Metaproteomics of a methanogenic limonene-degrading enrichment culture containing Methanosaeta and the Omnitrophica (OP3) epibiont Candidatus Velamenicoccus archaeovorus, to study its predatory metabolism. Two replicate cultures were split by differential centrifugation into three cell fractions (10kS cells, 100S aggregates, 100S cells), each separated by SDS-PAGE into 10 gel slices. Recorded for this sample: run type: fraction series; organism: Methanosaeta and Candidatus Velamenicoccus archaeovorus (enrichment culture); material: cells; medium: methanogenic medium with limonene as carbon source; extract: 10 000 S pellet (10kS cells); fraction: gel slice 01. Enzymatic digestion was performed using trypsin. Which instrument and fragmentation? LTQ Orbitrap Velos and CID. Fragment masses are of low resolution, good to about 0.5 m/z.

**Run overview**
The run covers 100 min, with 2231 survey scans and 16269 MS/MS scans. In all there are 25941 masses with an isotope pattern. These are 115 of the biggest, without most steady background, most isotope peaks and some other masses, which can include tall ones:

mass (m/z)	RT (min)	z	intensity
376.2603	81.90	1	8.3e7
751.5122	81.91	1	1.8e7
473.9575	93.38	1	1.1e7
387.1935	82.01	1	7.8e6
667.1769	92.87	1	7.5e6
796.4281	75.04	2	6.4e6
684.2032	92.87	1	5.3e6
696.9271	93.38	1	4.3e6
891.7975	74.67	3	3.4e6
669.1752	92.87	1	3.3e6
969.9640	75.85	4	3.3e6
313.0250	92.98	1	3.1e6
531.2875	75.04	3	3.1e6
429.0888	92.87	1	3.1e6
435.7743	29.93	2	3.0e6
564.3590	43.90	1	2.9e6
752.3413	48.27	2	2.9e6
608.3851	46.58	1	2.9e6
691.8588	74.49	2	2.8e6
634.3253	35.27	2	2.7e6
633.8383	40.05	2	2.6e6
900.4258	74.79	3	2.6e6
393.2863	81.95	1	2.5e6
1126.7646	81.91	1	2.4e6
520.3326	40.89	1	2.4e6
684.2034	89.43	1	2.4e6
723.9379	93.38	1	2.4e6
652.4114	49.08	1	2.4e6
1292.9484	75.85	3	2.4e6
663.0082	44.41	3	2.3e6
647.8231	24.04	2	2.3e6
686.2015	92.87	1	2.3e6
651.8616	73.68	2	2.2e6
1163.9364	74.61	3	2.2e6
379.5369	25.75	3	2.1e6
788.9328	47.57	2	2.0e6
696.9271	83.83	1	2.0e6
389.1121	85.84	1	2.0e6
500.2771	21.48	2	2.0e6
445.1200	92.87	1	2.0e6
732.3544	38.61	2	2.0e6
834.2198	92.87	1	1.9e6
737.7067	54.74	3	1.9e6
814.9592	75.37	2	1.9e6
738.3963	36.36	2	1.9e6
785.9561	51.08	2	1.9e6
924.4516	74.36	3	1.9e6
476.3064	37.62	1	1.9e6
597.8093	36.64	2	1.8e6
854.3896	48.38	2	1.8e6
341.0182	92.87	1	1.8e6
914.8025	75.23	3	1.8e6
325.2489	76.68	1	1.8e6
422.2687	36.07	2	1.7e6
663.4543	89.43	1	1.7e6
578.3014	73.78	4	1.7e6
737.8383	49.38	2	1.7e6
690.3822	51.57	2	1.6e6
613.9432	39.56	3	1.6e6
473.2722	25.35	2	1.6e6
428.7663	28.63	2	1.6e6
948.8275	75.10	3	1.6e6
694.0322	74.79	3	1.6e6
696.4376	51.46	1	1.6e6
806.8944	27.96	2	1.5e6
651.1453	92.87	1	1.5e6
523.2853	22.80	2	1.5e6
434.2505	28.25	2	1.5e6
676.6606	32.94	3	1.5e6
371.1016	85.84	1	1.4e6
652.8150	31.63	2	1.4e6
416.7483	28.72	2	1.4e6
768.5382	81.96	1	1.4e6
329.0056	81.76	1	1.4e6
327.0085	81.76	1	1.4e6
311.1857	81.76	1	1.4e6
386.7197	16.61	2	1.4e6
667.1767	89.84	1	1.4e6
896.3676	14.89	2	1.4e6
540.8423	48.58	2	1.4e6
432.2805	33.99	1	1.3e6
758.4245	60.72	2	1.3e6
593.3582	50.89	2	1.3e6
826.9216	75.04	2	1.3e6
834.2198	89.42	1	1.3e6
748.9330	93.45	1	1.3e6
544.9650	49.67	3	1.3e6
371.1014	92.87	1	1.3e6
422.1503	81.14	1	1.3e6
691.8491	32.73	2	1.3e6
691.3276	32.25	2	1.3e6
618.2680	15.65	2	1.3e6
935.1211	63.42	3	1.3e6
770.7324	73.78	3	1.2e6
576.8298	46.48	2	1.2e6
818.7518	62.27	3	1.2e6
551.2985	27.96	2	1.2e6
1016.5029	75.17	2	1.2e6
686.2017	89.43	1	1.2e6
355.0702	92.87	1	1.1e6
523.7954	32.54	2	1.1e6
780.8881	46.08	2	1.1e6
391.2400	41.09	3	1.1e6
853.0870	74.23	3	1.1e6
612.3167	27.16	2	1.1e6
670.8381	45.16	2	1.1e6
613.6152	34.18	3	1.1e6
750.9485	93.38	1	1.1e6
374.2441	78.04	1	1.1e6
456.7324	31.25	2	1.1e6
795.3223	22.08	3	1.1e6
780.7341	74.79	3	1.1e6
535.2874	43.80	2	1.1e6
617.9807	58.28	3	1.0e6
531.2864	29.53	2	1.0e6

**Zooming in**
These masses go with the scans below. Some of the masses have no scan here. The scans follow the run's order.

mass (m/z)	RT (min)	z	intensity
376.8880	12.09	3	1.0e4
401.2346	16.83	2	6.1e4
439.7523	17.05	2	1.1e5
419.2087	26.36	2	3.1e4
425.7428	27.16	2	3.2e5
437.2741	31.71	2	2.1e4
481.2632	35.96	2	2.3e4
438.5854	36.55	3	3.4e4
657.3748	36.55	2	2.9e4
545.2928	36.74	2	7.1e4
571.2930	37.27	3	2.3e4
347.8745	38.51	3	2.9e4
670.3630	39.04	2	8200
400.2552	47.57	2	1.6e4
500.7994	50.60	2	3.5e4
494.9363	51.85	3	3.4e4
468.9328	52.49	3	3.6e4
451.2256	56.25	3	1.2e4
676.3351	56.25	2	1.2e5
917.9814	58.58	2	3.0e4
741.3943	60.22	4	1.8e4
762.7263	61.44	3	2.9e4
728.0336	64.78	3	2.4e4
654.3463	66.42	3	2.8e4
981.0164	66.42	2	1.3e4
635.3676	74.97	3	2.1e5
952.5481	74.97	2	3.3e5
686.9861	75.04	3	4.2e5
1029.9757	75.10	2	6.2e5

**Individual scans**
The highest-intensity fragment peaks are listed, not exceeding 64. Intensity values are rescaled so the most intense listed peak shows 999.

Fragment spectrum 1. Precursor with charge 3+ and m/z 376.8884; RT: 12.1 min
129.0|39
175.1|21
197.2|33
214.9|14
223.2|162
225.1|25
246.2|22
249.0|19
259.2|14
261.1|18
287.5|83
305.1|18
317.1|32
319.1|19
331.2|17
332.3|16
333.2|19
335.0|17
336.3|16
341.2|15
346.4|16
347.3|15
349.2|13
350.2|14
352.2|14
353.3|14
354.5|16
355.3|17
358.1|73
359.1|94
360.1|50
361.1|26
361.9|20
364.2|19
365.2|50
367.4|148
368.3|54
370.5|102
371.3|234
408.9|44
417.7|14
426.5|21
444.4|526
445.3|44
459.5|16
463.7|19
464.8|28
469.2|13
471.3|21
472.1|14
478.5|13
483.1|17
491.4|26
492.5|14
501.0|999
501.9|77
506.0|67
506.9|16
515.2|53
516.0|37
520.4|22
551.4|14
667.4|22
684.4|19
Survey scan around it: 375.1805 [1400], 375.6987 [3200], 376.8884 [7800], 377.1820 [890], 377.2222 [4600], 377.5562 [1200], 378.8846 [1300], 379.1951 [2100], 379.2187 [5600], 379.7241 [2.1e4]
Putative peptide: KLALEENRR (99%)
Fragment assignments: 175.1 = y1 | 223.2 = y3²⁺ | 287.5 = y4²⁺ | 408.9 = y6²⁺ | 444.4 = y7²⁺ | 501.0 = y8²⁺ | 225.1 = b2-NH3 | 371.3 = p-H2O³⁺

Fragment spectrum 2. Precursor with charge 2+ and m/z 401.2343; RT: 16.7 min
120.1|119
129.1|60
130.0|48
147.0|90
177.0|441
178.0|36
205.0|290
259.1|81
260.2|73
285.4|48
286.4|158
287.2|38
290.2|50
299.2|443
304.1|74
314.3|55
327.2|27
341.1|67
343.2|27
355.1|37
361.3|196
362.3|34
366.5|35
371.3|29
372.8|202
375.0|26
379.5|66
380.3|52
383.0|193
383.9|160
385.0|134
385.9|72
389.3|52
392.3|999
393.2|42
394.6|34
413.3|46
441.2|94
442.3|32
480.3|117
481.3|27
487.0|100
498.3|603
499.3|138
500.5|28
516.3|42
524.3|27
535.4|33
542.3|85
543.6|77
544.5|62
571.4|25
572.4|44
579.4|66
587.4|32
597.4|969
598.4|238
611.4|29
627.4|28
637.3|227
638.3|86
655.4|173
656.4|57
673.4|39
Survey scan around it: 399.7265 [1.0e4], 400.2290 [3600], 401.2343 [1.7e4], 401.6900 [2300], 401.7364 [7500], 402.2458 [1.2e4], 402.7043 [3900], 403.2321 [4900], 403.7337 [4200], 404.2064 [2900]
Putative peptide: GFVHTIK (99%)
Fragment assignments: 147.0 = y1 | 260.2 = y2 | 361.3 = y3 | 498.3 = y4 | 597.4 = y5 | 299.2 = y5²⁺ | 372.8 = y6²⁺ | 205.0 = b2 | 304.1 = b3 | 441.2 = b4 | 542.3 = b5 | 655.4 = b6 | 129.1 = y1-H2O | 343.2 = y3-H2O | 480.3 = y4-H2O | 579.4 = y5-H2O | 524.3 = b5-H2O | 637.3 = b6-H2O | 177.0 = a2 | 413.3 = a4 | 627.4 = a6 | 392.3 = p-H2O²⁺ | 120.1 = Imm-F | 362.3 = y3 M+1 | 442.3 = b4 M+1 | 499.3 = y4 M+1 | 598.4 = y5 M+1 | 638.3 = b6-H2O M+1 | 656.4 = b6 M+1

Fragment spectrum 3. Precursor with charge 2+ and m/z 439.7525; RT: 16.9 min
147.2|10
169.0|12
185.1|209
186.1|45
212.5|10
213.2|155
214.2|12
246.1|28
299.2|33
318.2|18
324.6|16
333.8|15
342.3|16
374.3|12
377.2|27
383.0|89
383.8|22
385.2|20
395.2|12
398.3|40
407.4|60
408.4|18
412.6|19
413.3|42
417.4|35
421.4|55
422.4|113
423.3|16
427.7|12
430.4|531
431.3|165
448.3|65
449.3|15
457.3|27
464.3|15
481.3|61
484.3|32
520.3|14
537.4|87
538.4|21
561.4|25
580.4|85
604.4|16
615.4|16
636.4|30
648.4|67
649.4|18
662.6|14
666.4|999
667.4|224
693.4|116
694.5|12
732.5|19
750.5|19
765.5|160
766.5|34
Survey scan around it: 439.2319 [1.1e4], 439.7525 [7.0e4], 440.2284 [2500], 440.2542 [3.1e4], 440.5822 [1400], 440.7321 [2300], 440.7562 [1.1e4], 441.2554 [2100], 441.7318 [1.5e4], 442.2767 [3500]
Putative peptide: IVEDFKK (50%); or LVEDFKK (50%)
These differ only by I and L, which have the same mass.
Fragment assignments (top candidate): 422.4 = y3 | 537.4 = y4 | 666.4 = y5 | 765.5 = y6 | 213.2 = b2 | 457.3 = b4 | 648.4 = y5-H2O | 185.1 = a2 | 430.4 = p-H2O²⁺ | 423.3 = y3 M+1 | 538.4 = y4 M+1 | 667.4 = y5 M+1 | 766.5 = y6 M+1

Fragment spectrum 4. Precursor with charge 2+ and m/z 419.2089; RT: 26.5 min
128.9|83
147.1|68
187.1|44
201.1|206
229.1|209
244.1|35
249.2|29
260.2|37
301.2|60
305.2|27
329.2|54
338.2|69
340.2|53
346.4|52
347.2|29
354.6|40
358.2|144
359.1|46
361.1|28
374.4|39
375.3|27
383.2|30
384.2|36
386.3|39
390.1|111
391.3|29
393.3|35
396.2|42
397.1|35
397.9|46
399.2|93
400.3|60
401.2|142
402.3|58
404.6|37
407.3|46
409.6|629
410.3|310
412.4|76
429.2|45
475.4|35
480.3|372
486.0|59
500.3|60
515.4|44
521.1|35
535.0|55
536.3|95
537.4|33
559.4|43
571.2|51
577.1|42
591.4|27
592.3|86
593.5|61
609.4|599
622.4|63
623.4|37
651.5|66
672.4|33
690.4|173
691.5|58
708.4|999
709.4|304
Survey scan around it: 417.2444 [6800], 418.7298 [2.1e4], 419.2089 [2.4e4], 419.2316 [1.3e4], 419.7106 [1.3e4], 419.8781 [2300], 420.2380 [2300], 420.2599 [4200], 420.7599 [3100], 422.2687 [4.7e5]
Putative peptide: DLEAAYR (65%)
Fragment assignments: 338.2 = y2 | 480.3 = y4 | 609.4 = y5 | 229.1 = b2 | 358.2 = b3 | 429.2 = b4 | 500.3 = b5 | 591.4 = y5-H2O | 592.3 = y5-NH3 | 340.2 = b3-H2O | 201.1 = a2 | 401.2 = a4 | 359.1 = b3 M+1

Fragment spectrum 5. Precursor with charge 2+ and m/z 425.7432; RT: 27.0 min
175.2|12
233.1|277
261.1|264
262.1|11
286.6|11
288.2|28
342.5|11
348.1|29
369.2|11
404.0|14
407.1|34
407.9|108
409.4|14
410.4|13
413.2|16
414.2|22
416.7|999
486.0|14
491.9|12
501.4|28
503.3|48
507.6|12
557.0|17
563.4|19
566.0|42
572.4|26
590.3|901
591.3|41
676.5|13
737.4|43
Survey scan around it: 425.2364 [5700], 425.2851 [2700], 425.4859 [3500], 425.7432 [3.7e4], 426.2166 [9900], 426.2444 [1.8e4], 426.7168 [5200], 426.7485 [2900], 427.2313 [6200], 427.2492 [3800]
Putative peptide: LFSSQIR (99%)
Fragment assignments: 175.2 = y1 | 288.2 = y2 | 503.3 = y4 | 590.3 = y5 | 737.4 = y6 | 261.1 = b2 | 348.1 = b3 | 572.4 = y5-H2O | 233.1 = a2 | 416.7 = p-H2O²⁺ | 591.3 = y5 M+1

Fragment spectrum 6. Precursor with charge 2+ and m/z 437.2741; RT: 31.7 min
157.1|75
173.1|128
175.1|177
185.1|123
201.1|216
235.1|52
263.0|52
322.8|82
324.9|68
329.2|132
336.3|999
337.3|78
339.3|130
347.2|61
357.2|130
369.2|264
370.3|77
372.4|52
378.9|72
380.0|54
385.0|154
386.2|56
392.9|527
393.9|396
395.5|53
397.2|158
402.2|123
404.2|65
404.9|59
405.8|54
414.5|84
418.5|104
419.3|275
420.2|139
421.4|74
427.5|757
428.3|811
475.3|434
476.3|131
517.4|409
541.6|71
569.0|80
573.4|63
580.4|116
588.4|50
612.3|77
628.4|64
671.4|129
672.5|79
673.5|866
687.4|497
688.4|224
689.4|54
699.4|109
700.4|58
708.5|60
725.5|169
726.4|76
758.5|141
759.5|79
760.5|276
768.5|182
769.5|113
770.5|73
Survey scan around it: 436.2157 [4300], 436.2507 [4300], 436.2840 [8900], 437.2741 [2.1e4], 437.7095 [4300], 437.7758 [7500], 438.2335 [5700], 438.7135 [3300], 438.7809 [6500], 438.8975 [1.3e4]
Putative peptide: LSGVGIISK (95%)
Fragment assignments: 347.2 = y3 | 517.4 = y5 | 673.5 = y7 | 760.5 = y8 | 201.1 = b2 | 357.2 = b4 | 339.3 = b4-H2O | 173.1 = a2 | 699.4 = a8 | 329.2 = y3-H2O or a4 | 428.3 = p-H2O²⁺

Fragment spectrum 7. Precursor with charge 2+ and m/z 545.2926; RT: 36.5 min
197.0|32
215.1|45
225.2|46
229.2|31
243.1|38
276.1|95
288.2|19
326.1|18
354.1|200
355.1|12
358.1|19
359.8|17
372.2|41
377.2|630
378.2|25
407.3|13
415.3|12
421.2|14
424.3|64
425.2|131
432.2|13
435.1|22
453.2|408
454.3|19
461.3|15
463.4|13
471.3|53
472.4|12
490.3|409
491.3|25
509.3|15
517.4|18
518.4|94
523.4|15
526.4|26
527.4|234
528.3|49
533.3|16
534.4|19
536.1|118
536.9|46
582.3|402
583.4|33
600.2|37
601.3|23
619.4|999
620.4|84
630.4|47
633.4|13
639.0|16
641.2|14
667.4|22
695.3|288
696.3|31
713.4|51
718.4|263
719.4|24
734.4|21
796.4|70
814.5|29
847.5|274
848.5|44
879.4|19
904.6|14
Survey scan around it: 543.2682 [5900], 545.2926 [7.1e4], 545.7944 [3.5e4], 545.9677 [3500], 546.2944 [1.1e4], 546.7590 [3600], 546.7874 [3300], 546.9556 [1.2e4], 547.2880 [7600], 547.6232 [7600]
Putative peptide: EIEVEITTR (99%)
Fragment assignments: 276.1 = y2 | 377.2 = y3 | 490.3 = y4 | 619.4 = y5 | 718.4 = y6 | 847.5 = y7 | 424.3 = y7²⁺ | 243.1 = b2 | 372.2 = b3 | 471.3 = b4 | 600.2 = b5 | 713.4 = b6 | 814.5 = b7 | 225.2 = b2-H2O | 354.1 = b3-H2O | 453.2 = b4-H2O | 582.3 = b5-H2O | 695.3 = b6-H2O | 796.4 = b7-H2O | 215.1 = a2 | 536.1 = p-H2O²⁺ | 355.1 = b3-H2O M+1 | 378.2 = y3 M+1 | 454.3 = b4-H2O M+1 | 491.3 = y4 M+1 | 583.4 = b5-H2O M+1 | 620.4 = y5 M+1 | 696.3 = b6-H2O M+1 | 719.4 = y6 M+1 | 848.5 = y7 M+1

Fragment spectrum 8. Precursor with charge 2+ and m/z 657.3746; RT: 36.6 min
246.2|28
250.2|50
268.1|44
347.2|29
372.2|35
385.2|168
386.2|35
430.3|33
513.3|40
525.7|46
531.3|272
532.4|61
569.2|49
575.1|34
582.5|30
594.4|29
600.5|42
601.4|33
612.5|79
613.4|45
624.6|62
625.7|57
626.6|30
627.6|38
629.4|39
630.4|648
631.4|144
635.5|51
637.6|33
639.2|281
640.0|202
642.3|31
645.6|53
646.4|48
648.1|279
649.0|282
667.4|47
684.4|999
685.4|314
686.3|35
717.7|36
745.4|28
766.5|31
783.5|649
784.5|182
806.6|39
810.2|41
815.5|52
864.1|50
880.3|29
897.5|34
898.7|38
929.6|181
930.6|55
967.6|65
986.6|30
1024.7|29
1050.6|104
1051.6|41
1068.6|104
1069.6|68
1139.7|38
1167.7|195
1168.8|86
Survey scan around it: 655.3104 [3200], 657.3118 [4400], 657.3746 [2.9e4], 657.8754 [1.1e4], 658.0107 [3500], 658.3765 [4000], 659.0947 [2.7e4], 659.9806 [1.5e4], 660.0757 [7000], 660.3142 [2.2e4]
Putative peptide: RIDALDVPSTVK (99%)
Fragment assignments: 246.2 = y2 | 347.2 = y3 | 531.3 = y5 | 630.4 = y6 | 745.4 = y7 | 929.6 = y9 | 385.2 = b3 | 684.4 = b6 | 783.5 = b7 | 967.6 = b9 | 1068.6 = b10 | 1167.7 = b11 | 612.5 = y6-H2O | 667.4 = b6-NH3 | 766.5 = b7-NH3 | 1050.6 = b10-H2O | 386.2 = b3 M+1 | 532.4 = y5 M+1 | 631.4 = y6 M+1 | 685.4 = b6 M+1 | 784.5 = b7 M+1 | 930.6 = y9 M+1 | 1069.6 = b10 M+1 | 1168.8 = b11 M+1

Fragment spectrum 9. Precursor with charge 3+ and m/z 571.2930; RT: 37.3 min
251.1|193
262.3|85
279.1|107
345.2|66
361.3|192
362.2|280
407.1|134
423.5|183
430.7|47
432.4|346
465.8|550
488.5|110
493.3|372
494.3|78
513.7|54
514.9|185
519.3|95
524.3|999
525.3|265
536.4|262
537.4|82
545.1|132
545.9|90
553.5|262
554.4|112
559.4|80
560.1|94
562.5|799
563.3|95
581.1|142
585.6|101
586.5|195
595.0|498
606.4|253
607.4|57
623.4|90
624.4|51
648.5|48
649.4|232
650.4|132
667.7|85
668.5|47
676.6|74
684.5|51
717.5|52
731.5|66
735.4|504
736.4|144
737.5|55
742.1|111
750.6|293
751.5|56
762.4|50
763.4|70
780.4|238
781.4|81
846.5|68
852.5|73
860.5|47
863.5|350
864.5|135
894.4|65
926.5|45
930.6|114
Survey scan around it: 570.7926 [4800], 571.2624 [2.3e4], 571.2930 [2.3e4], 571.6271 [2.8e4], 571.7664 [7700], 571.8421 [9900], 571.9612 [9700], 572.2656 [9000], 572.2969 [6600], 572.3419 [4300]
Putative peptide: LVKENFEDNVYVSR (99%)
Fragment assignments: 262.3 = y2 | 361.3 = y3 | 524.3 = y4 | 623.4 = y5 | 852.5 = y7 | 750.6 = y12²⁺ | 731.5 = b6 | 860.5 = b7 | 430.7 = b7²⁺ | 488.5 = b8²⁺ | 545.1 = b9²⁺ | 595.0 = b10²⁺ | 676.6 = b11²⁺ | 606.4 = y5-NH3 | 536.4 = b9-H2O²⁺ | 525.3 = y4 M+1 | 607.4 = y5-NH3 M+1

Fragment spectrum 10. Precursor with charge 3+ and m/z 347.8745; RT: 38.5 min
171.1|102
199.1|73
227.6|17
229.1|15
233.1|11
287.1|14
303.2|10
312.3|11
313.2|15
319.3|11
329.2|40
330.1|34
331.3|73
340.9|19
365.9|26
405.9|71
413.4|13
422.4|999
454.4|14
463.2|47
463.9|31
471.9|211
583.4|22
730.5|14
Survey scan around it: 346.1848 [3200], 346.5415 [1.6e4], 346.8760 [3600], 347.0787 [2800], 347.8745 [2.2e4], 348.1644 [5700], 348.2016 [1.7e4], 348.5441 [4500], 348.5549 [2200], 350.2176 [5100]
Putative peptide: VVIFEGLHK (99%)
Fragment assignments: 583.4 = y5 | 365.9 = y6²⁺ | 422.4 = y7²⁺ | 471.9 = y8²⁺ | 199.1 = b2 | 312.3 = b3 | 171.1 = a2

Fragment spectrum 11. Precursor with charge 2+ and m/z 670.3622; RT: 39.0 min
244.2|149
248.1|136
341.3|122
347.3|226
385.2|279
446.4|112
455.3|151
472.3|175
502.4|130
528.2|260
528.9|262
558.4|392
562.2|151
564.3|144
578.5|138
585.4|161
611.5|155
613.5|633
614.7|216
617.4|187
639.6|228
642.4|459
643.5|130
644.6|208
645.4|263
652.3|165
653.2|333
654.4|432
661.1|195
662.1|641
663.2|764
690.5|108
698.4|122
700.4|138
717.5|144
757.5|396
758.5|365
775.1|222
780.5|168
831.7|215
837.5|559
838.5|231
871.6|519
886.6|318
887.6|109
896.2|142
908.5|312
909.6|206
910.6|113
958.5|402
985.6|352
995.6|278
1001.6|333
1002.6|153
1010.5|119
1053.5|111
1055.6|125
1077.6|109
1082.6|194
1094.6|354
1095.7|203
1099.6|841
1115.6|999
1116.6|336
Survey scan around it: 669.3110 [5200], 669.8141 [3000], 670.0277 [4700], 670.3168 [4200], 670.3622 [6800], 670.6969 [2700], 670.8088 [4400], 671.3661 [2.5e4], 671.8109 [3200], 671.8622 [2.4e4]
Putative peptide: no confident match

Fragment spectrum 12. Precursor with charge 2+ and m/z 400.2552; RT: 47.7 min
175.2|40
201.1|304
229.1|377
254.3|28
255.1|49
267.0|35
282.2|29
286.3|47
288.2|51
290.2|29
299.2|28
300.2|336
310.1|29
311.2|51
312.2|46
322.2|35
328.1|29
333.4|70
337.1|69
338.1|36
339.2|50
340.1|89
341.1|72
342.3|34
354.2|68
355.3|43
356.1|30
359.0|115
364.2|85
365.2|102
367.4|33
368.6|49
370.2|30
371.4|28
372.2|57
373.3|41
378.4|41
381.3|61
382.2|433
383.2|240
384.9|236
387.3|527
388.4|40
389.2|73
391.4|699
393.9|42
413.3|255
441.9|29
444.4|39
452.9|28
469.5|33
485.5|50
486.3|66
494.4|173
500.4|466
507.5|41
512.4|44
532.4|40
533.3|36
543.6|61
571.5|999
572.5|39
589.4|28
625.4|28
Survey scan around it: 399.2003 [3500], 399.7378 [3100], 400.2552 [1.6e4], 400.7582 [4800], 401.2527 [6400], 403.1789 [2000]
Putative peptide: DLAIVLR (99%)
Fragment assignments: 175.2 = y1 | 288.2 = y2 | 387.3 = y3 | 500.4 = y4 | 571.5 = y5 | 229.1 = b2 | 300.2 = b3 | 413.3 = b4 | 512.4 = b5 | 625.4 = b6 | 282.2 = b3-H2O | 494.4 = b5-H2O | 201.1 = a2 | 391.4 = p-H2O²⁺ | 388.4 = y3 M+1 | 572.5 = y5 M+1

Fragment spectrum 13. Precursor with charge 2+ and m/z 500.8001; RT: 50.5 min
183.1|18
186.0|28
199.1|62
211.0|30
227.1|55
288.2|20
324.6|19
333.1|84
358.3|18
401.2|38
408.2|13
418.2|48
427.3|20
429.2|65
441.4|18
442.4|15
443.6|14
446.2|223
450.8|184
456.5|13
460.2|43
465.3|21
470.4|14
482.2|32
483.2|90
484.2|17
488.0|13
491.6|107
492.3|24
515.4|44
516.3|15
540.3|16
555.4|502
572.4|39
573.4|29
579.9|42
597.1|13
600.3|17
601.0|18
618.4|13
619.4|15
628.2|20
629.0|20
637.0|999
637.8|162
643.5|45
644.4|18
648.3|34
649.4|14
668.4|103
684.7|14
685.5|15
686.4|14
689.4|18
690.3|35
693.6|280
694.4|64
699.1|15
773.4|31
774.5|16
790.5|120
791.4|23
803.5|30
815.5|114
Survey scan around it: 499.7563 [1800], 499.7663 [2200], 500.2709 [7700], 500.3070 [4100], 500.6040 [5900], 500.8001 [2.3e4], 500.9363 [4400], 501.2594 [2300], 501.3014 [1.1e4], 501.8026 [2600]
Putative peptide: PLFAGNILR (80%); or ANFIPALVR (15%)
Another sequence also explains some of the peaks.
Fragment assignments (top candidate): 401.2 = y3 | 515.4 = y4 | 643.5 = y6 | 790.5 = y7 | 211.0 = b2 | 429.2 = b4 | 555.4 = y5-NH3 | 773.4 = y7-NH3 | 491.6 = p-H2O²⁺ | 516.3 = y4 M+1 | 644.4 = y6 M+1 | 774.5 = y7-NH3 M+1 | 791.4 = y7 M+1

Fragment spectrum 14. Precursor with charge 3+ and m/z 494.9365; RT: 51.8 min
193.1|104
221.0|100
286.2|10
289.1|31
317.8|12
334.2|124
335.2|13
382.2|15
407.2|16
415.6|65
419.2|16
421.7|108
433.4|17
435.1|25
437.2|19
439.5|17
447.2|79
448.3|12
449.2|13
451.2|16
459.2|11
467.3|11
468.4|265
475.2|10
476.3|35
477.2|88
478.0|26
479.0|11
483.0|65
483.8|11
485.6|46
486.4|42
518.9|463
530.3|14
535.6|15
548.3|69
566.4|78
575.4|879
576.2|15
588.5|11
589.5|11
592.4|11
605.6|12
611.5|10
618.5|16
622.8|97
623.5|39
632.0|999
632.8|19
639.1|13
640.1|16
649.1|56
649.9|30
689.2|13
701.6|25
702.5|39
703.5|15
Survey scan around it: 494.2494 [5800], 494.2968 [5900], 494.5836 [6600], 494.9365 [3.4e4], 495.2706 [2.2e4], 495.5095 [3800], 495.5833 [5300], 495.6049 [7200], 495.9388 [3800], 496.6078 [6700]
Putative peptide: GYLLTGDEAFLKR (99%)
Fragment assignments: 468.4 = y8²⁺ | 518.9 = y9²⁺ | 575.4 = y10²⁺ | 632.0 = y11²⁺ | 421.7 = y11³⁺ | 221.0 = b2 | 334.2 = b3 | 447.2 = b4 | 548.3 = b5 | 566.4 = y10-H2O²⁺ | 622.8 = y11-H2O²⁺ | 193.1 = a2 | 448.3 = b4 M+1

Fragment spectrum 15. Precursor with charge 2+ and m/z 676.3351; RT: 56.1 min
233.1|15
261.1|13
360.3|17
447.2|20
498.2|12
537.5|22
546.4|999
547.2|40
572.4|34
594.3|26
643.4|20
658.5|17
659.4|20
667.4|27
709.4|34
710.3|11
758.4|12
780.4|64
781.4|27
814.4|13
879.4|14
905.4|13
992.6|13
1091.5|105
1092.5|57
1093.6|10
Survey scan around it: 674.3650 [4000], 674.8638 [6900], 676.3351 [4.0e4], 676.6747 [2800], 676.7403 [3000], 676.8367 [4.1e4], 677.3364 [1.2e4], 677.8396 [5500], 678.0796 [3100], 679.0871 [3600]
Putative peptide: FLPDVADFSGQR (99%)
Fragment assignments: 360.3 = y3 | 594.3 = y5 | 709.4 = y6 | 780.4 = y7 | 1091.5 = y10 | 546.4 = y10²⁺ | 572.4 = b5 | 643.4 = b6 | 758.4 = b7 | 905.4 = b8 | 992.6 = b9 | 537.5 = y10-H2O²⁺ | 667.4 = p-H2O²⁺ | 710.3 = y6 M+1 | 781.4 = y7 M+1 | 1092.5 = y10 M+1

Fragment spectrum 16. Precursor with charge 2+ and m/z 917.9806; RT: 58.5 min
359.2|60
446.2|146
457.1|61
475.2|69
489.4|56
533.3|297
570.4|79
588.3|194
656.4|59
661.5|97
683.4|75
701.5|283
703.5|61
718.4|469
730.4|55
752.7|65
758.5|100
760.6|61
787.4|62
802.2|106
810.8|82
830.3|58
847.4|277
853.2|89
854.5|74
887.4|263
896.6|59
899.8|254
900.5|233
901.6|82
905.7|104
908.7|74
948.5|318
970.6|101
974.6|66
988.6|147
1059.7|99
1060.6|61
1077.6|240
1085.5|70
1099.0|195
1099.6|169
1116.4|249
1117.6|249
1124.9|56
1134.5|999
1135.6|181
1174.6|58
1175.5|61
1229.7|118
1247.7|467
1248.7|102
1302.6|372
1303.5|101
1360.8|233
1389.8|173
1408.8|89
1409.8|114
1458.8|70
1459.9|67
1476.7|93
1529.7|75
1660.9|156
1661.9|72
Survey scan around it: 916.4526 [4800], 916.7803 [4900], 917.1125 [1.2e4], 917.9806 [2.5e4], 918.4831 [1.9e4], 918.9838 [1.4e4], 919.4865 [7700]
Putative peptide: EFVVILGETEGQSSAIR (99%)
Fragment assignments: 359.2 = y3 | 446.2 = y4 | 533.3 = y5 | 661.5 = y6 | 718.4 = y7 | 847.4 = y8 | 948.5 = y9 | 1077.6 = y10 | 1134.5 = y11 | 1247.7 = y12 | 1360.8 = y13 | 475.2 = b4 | 588.3 = b5 | 701.5 = b6 | 758.5 = b7 | 887.4 = b8 | 988.6 = b9 | 1174.6 = b11 | 1302.6 = b12 | 1389.8 = b13 | 1476.7 = b14 | 1660.9 = b16 | 457.1 = b4-H2O | 570.4 = b5-H2O | 683.4 = b6-H2O | 970.6 = b9-H2O | 1099.6 = b10-H2O | 1458.8 = b14-H2O | 1529.7 = b15-H2O | 1135.6 = y11 M+1 | 1248.7 = y12 M+1 | 1303.5 = b12 M+1 | 1661.9 = b16 M+1

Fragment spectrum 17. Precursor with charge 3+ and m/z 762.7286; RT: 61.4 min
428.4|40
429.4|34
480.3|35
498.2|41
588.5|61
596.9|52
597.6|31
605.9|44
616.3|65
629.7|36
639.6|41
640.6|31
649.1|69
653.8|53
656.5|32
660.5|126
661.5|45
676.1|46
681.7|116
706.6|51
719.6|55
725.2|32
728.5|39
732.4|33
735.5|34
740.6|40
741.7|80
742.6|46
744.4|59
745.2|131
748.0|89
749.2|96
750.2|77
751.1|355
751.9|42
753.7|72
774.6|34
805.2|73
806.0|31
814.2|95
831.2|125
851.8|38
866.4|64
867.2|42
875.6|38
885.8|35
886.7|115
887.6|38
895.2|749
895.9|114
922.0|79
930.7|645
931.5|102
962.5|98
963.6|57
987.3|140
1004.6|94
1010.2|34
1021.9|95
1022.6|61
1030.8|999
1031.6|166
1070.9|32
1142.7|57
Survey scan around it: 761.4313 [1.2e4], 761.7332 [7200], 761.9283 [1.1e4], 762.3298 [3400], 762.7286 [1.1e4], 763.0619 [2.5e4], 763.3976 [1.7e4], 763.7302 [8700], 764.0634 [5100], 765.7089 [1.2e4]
Putative peptide: LLSIAGAYWHGIETNPM[Oxidation]LQR (99%)
Fragment assignments: 660.5 = y5 | 1004.6 = y8 | 656.5 = y11²⁺ | 749.2 = y12²⁺ | 831.2 = y13²⁺ | 866.4 = y14²⁺ | 895.2 = y15²⁺ | 930.7 = y16²⁺ | 987.3 = y17²⁺ | 1030.8 = y18²⁺ | 814.2 = b15²⁺ | 480.3 = b5-H2O | 748.0 = b14-H2O²⁺ | 661.5 = y5 M+1

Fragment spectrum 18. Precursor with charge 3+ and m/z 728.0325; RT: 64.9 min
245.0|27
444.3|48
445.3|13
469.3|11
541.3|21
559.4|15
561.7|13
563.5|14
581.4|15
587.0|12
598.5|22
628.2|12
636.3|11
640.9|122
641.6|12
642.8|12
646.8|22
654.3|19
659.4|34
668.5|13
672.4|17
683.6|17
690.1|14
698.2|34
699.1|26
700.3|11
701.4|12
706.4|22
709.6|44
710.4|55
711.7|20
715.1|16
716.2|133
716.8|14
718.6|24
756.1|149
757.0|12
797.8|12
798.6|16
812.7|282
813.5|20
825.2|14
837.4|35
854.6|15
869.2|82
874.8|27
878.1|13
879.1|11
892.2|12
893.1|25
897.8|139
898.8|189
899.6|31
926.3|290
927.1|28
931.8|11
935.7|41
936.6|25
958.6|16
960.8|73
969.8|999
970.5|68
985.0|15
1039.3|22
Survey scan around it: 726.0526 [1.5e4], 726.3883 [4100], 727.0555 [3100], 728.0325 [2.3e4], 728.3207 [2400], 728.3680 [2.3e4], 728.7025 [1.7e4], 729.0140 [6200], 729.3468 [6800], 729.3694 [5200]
Putative peptide: DESGGLIDTVTDREILSAYK (99%)
Fragment assignments: 598.5 = y10²⁺ | 756.1 = y13²⁺ | 812.7 = y14²⁺ | 869.2 = y15²⁺ | 897.8 = y16²⁺ | 926.3 = y17²⁺ | 969.8 = y18²⁺ | 646.8 = y18³⁺ | 245.0 = b2 | 640.9 = y18-H2O³⁺ | 541.3 = b6-H2O

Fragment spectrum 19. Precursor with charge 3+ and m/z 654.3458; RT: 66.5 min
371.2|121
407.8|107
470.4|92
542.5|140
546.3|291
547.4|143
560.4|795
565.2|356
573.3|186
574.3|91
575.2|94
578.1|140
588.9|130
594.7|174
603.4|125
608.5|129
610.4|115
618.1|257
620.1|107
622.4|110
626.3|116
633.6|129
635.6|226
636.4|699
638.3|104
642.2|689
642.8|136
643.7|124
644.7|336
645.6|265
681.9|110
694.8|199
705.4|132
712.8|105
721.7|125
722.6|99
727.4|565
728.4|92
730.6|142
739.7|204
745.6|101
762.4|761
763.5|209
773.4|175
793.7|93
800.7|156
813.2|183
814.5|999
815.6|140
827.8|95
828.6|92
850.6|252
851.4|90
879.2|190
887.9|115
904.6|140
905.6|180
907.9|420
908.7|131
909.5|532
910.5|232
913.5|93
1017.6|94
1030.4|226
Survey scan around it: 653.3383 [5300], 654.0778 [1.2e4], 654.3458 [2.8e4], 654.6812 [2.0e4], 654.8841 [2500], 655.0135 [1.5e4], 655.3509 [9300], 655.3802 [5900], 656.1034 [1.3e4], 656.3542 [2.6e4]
Putative peptide: VSSDLATVMGSVSPIQEIK (99%)
Fragment assignments: 727.4 = y6 | 814.5 = y7 | 913.5 = y8 | 644.7 = y12²⁺ | 730.6 = y14²⁺ | 573.3 = b6 | 773.4 = b8 | 904.6 = b9 | 618.1 = b13²⁺ | 907.9 = b18²⁺ | 371.2 = y3-H2O or b4-H2O | 728.4 = y6 M+1 | 815.6 = y7 M+1

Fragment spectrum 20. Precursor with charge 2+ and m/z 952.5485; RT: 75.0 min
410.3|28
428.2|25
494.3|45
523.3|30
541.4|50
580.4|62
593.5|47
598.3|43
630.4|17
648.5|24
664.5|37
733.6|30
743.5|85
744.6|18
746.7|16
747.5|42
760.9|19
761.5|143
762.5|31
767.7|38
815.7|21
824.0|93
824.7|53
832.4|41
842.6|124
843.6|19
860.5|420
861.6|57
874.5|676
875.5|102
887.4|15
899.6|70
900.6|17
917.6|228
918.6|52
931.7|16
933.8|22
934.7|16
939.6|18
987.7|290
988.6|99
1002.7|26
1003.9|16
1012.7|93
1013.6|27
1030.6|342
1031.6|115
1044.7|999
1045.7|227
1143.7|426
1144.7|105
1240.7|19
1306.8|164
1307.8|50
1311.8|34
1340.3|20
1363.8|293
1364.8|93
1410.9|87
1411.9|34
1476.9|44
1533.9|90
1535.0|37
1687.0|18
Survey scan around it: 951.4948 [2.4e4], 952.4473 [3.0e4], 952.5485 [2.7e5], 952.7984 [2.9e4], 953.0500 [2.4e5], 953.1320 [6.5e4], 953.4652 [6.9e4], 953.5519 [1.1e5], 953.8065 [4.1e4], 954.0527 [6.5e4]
Putative peptide: SAVIGLGYVGLPLAVEFAK (99%)
Fragment assignments: 494.3 = y4 | 593.5 = y5 | 664.5 = y6 | 874.5 = y8 | 987.7 = y9 | 1044.7 = y10 | 1143.7 = y11 | 1306.8 = y12 | 1363.8 = y13 | 1476.9 = y14 | 1533.9 = y15 | 767.7 = y15²⁺ | 824.0 = y16²⁺ | 428.2 = b5 | 541.4 = b6 | 598.3 = b7 | 761.5 = b8 | 860.5 = b9 | 917.6 = b10 | 1030.6 = b11 | 1240.7 = b13 | 1311.8 = b14 | 1410.9 = b15 | 1687.0 = b17 | 410.3 = b5-H2O | 523.3 = b6-H2O | 580.4 = b7-H2O | 743.5 = b8-H2O | 842.6 = b9-H2O | 899.6 = b10-H2O | 1012.7 = b11-H2O | 733.6 = a8 | 1002.7 = a11 | 744.6 = b8-H2O M+1 | 762.5 = b8 M+1 | 843.6 = b9-H2O M+1 | 861.6 = b9 M+1 | 875.5 = y8 M+1 | 900.6 = b10-H2O M+1 | 918.6 = b10 M+1 | 988.6 = y9 M+1 | 1031.6 = b11 M+1 | 1045.7 = y10 M+1 | 1144.7 = y11 M+1 | 1307.8 = y12 M+1 | 1364.8 = y13 M+1 | 1411.9 = b15 M+1 | 1535.0 = y15 M+1

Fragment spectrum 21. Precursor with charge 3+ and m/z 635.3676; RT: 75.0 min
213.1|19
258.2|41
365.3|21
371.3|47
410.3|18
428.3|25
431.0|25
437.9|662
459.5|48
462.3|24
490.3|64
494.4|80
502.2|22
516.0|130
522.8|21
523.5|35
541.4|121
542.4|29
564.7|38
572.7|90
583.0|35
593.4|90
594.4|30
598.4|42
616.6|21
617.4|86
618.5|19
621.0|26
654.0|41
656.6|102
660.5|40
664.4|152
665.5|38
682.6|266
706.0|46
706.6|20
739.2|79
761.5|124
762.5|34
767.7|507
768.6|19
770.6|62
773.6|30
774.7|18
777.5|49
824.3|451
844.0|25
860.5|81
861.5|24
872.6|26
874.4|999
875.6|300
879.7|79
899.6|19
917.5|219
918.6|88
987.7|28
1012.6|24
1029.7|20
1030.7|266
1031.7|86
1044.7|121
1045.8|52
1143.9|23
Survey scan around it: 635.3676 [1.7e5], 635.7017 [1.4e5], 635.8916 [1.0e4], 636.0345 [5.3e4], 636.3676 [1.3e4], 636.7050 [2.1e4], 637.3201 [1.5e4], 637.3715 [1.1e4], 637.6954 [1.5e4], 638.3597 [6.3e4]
Same neutral mass as scan 20, at another charge and at about the same time. The peaks in common include scan 20's b11, y5, y6, y8, y9, y10, y15²⁺ and y16²⁺.
Putative peptide: SAVIGLGYVGLPLAVEFAK (99%)
Fragment assignments: 365.3 = y3 | 593.4 = y5 | 664.4 = y6 | 777.5 = y7 | 874.4 = y8 | 437.9 = y8²⁺ | 987.7 = y9 | 1044.7 = y10 | 522.8 = y10²⁺ | 572.7 = y11²⁺ | 654.0 = y12²⁺ | 682.6 = y13²⁺ | 767.7 = y15²⁺ | 824.3 = y16²⁺ | 258.2 = b3 | 371.3 = b4 | 428.3 = b5 | 541.4 = b6 | 598.4 = b7 | 761.5 = b8 | 860.5 = b9 | 431.0 = b9²⁺ | 917.5 = b10 | 459.5 = b10²⁺ | 1030.7 = b11 | 516.0 = b11²⁺ | 621.0 = b13²⁺ | 656.6 = b14²⁺ | 706.0 = b15²⁺ | 770.6 = b16²⁺ | 844.0 = b17²⁺ | 879.7 = b18²⁺ | 1012.6 = b11-H2O | 494.4 = y4 or y9²⁺ | 542.4 = b6 M+1 | 594.4 = y5 M+1 | 665.5 = y6 M+1 | 762.5 = b8 M+1 | 861.5 = b9 M+1 | 875.6 = y8 M+1 | 918.6 = b10 M+1 | 1031.7 = b11 M+1 | 1045.8 = y10 M+1

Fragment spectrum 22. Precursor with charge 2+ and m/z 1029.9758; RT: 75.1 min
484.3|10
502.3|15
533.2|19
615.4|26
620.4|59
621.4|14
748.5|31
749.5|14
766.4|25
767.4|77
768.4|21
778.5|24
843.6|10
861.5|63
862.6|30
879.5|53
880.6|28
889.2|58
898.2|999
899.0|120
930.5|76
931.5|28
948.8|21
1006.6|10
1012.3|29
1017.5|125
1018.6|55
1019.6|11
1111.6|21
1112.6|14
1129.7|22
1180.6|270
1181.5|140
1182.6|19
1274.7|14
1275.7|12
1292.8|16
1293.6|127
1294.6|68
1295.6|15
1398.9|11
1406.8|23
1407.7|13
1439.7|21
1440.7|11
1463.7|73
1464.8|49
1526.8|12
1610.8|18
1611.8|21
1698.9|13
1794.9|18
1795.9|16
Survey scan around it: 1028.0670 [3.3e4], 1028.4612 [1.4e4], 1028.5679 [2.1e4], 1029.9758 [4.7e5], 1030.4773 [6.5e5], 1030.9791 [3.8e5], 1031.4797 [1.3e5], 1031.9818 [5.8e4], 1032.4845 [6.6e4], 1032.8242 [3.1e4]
Putative peptide: YTPSFGLIYSYFSGDADR (99%)
Fragment assignments: 620.4 = y6 | 767.4 = y7 | 930.5 = y8 | 1017.5 = y9 | 1180.6 = y10 | 1293.6 = y11 | 1406.8 = y12 | 1463.7 = y13 | 898.2 = y16²⁺ | 766.4 = b7 | 879.5 = b8 | 1129.7 = b10 | 1439.7 = b12 | 1526.8 = b13 | 748.5 = b7-H2O | 861.5 = b8-H2O | 1111.6 = b10-H2O | 621.4 = y6 M+1 | 768.4 = y7 M+1 | 862.6 = b8-H2O M+1 | 880.6 = b8 M+1 | 931.5 = y8 M+1 | 1018.6 = y9 M+1 | 1112.6 = b10-H2O M+1 | 1181.5 = y10 M+1 | 1294.6 = y11 M+1 | 1407.7 = y12 M+1 | 1440.7 = b12 M+1 | 1464.8 = y13 M+1

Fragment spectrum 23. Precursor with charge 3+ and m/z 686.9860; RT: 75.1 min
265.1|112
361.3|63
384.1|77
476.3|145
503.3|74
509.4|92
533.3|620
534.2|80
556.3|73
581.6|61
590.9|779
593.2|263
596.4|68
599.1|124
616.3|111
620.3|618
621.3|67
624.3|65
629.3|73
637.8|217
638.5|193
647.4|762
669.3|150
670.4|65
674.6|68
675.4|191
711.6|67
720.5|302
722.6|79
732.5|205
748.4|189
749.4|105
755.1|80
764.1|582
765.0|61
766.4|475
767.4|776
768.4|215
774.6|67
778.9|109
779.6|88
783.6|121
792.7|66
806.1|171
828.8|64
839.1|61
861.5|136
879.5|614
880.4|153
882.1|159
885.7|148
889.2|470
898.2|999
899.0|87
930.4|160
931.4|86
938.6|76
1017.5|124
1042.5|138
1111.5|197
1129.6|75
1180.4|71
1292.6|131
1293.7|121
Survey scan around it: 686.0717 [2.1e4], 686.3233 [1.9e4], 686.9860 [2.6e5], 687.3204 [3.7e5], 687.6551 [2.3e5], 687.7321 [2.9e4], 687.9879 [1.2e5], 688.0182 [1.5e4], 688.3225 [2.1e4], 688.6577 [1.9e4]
Same neutral mass as scan 22, in a different charge state and at about the same time. Shared peaks include that scan's b8, b10, y6, y7, y8, y9, y10 and y16²⁺.
Putative peptide: YTPSFGLIYSYFSGDADR (99%)
Fragment assignments: 361.3 = y3 | 476.3 = y4 | 533.3 = y5 | 620.3 = y6 | 767.4 = y7 | 930.4 = y8 | 1017.5 = y9 | 509.4 = y9²⁺ | 1180.4 = y10 | 590.9 = y10²⁺ | 647.4 = y11²⁺ | 732.5 = y13²⁺ | 806.1 = y14²⁺ | 898.2 = y16²⁺ | 265.1 = b2 | 596.4 = b5 | 766.4 = b7 | 879.5 = b8 | 1042.5 = b9 | 1129.6 = b10 | 1292.6 = b11 | 720.5 = b12²⁺ | 764.1 = b13²⁺ | 792.7 = b14²⁺ | 885.7 = b16²⁺ | 748.4 = b7-H2O | 861.5 = b8-H2O | 556.3 = b10-H2O²⁺ | 755.1 = b13-H2O²⁺ | 783.6 = b14-H2O²⁺ | 534.2 = y5 M+1 | 621.3 = y6 M+1 | 749.4 = b7-H2O M+1 | 768.4 = y7 M+1 | 880.4 = b8 M+1 | 931.4 = y8 M+1

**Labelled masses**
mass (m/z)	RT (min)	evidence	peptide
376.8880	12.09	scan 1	KLALEENRR
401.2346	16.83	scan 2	GFVHTIK
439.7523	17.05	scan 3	IVEDFKK (I or L uncertain)
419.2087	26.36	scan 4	DLEAAYR (uncertain)
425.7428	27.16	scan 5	LFSSQIR
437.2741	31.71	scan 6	LSGVGIISK
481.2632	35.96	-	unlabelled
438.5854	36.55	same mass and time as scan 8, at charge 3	RIDALDVPSTVK
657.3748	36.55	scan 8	RIDALDVPSTVK
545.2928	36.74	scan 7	EIEVEITTR
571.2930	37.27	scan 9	LVKENFEDNVYVSR
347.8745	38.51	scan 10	VVIFEGLHK
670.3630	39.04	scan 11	unlabelled
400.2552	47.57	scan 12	DLAIVLR
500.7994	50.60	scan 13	PLFAGNILR (uncertain)
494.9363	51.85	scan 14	GYLLTGDEAFLKR
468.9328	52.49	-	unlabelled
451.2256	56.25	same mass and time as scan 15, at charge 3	FLPDVADFSGQR
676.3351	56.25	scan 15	FLPDVADFSGQR
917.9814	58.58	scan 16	EFVVILGETEGQSSAIR
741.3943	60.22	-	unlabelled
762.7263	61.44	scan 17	LLSIAGAYWHGIETNPM[Oxidation]LQR
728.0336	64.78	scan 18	DESGGLIDTVTDREILSAYK
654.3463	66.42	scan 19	VSSDLATVMGSVSPIQEIK
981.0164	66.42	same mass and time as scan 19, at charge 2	VSSDLATVMGSVSPIQEIK
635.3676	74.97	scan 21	SAVIGLGYVGLPLAVEFAK
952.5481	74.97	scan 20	SAVIGLGYVGLPLAVEFAK
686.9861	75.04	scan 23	YTPSFGLIYSYFSGDADR
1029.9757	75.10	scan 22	YTPSFGLIYSYFSGDADR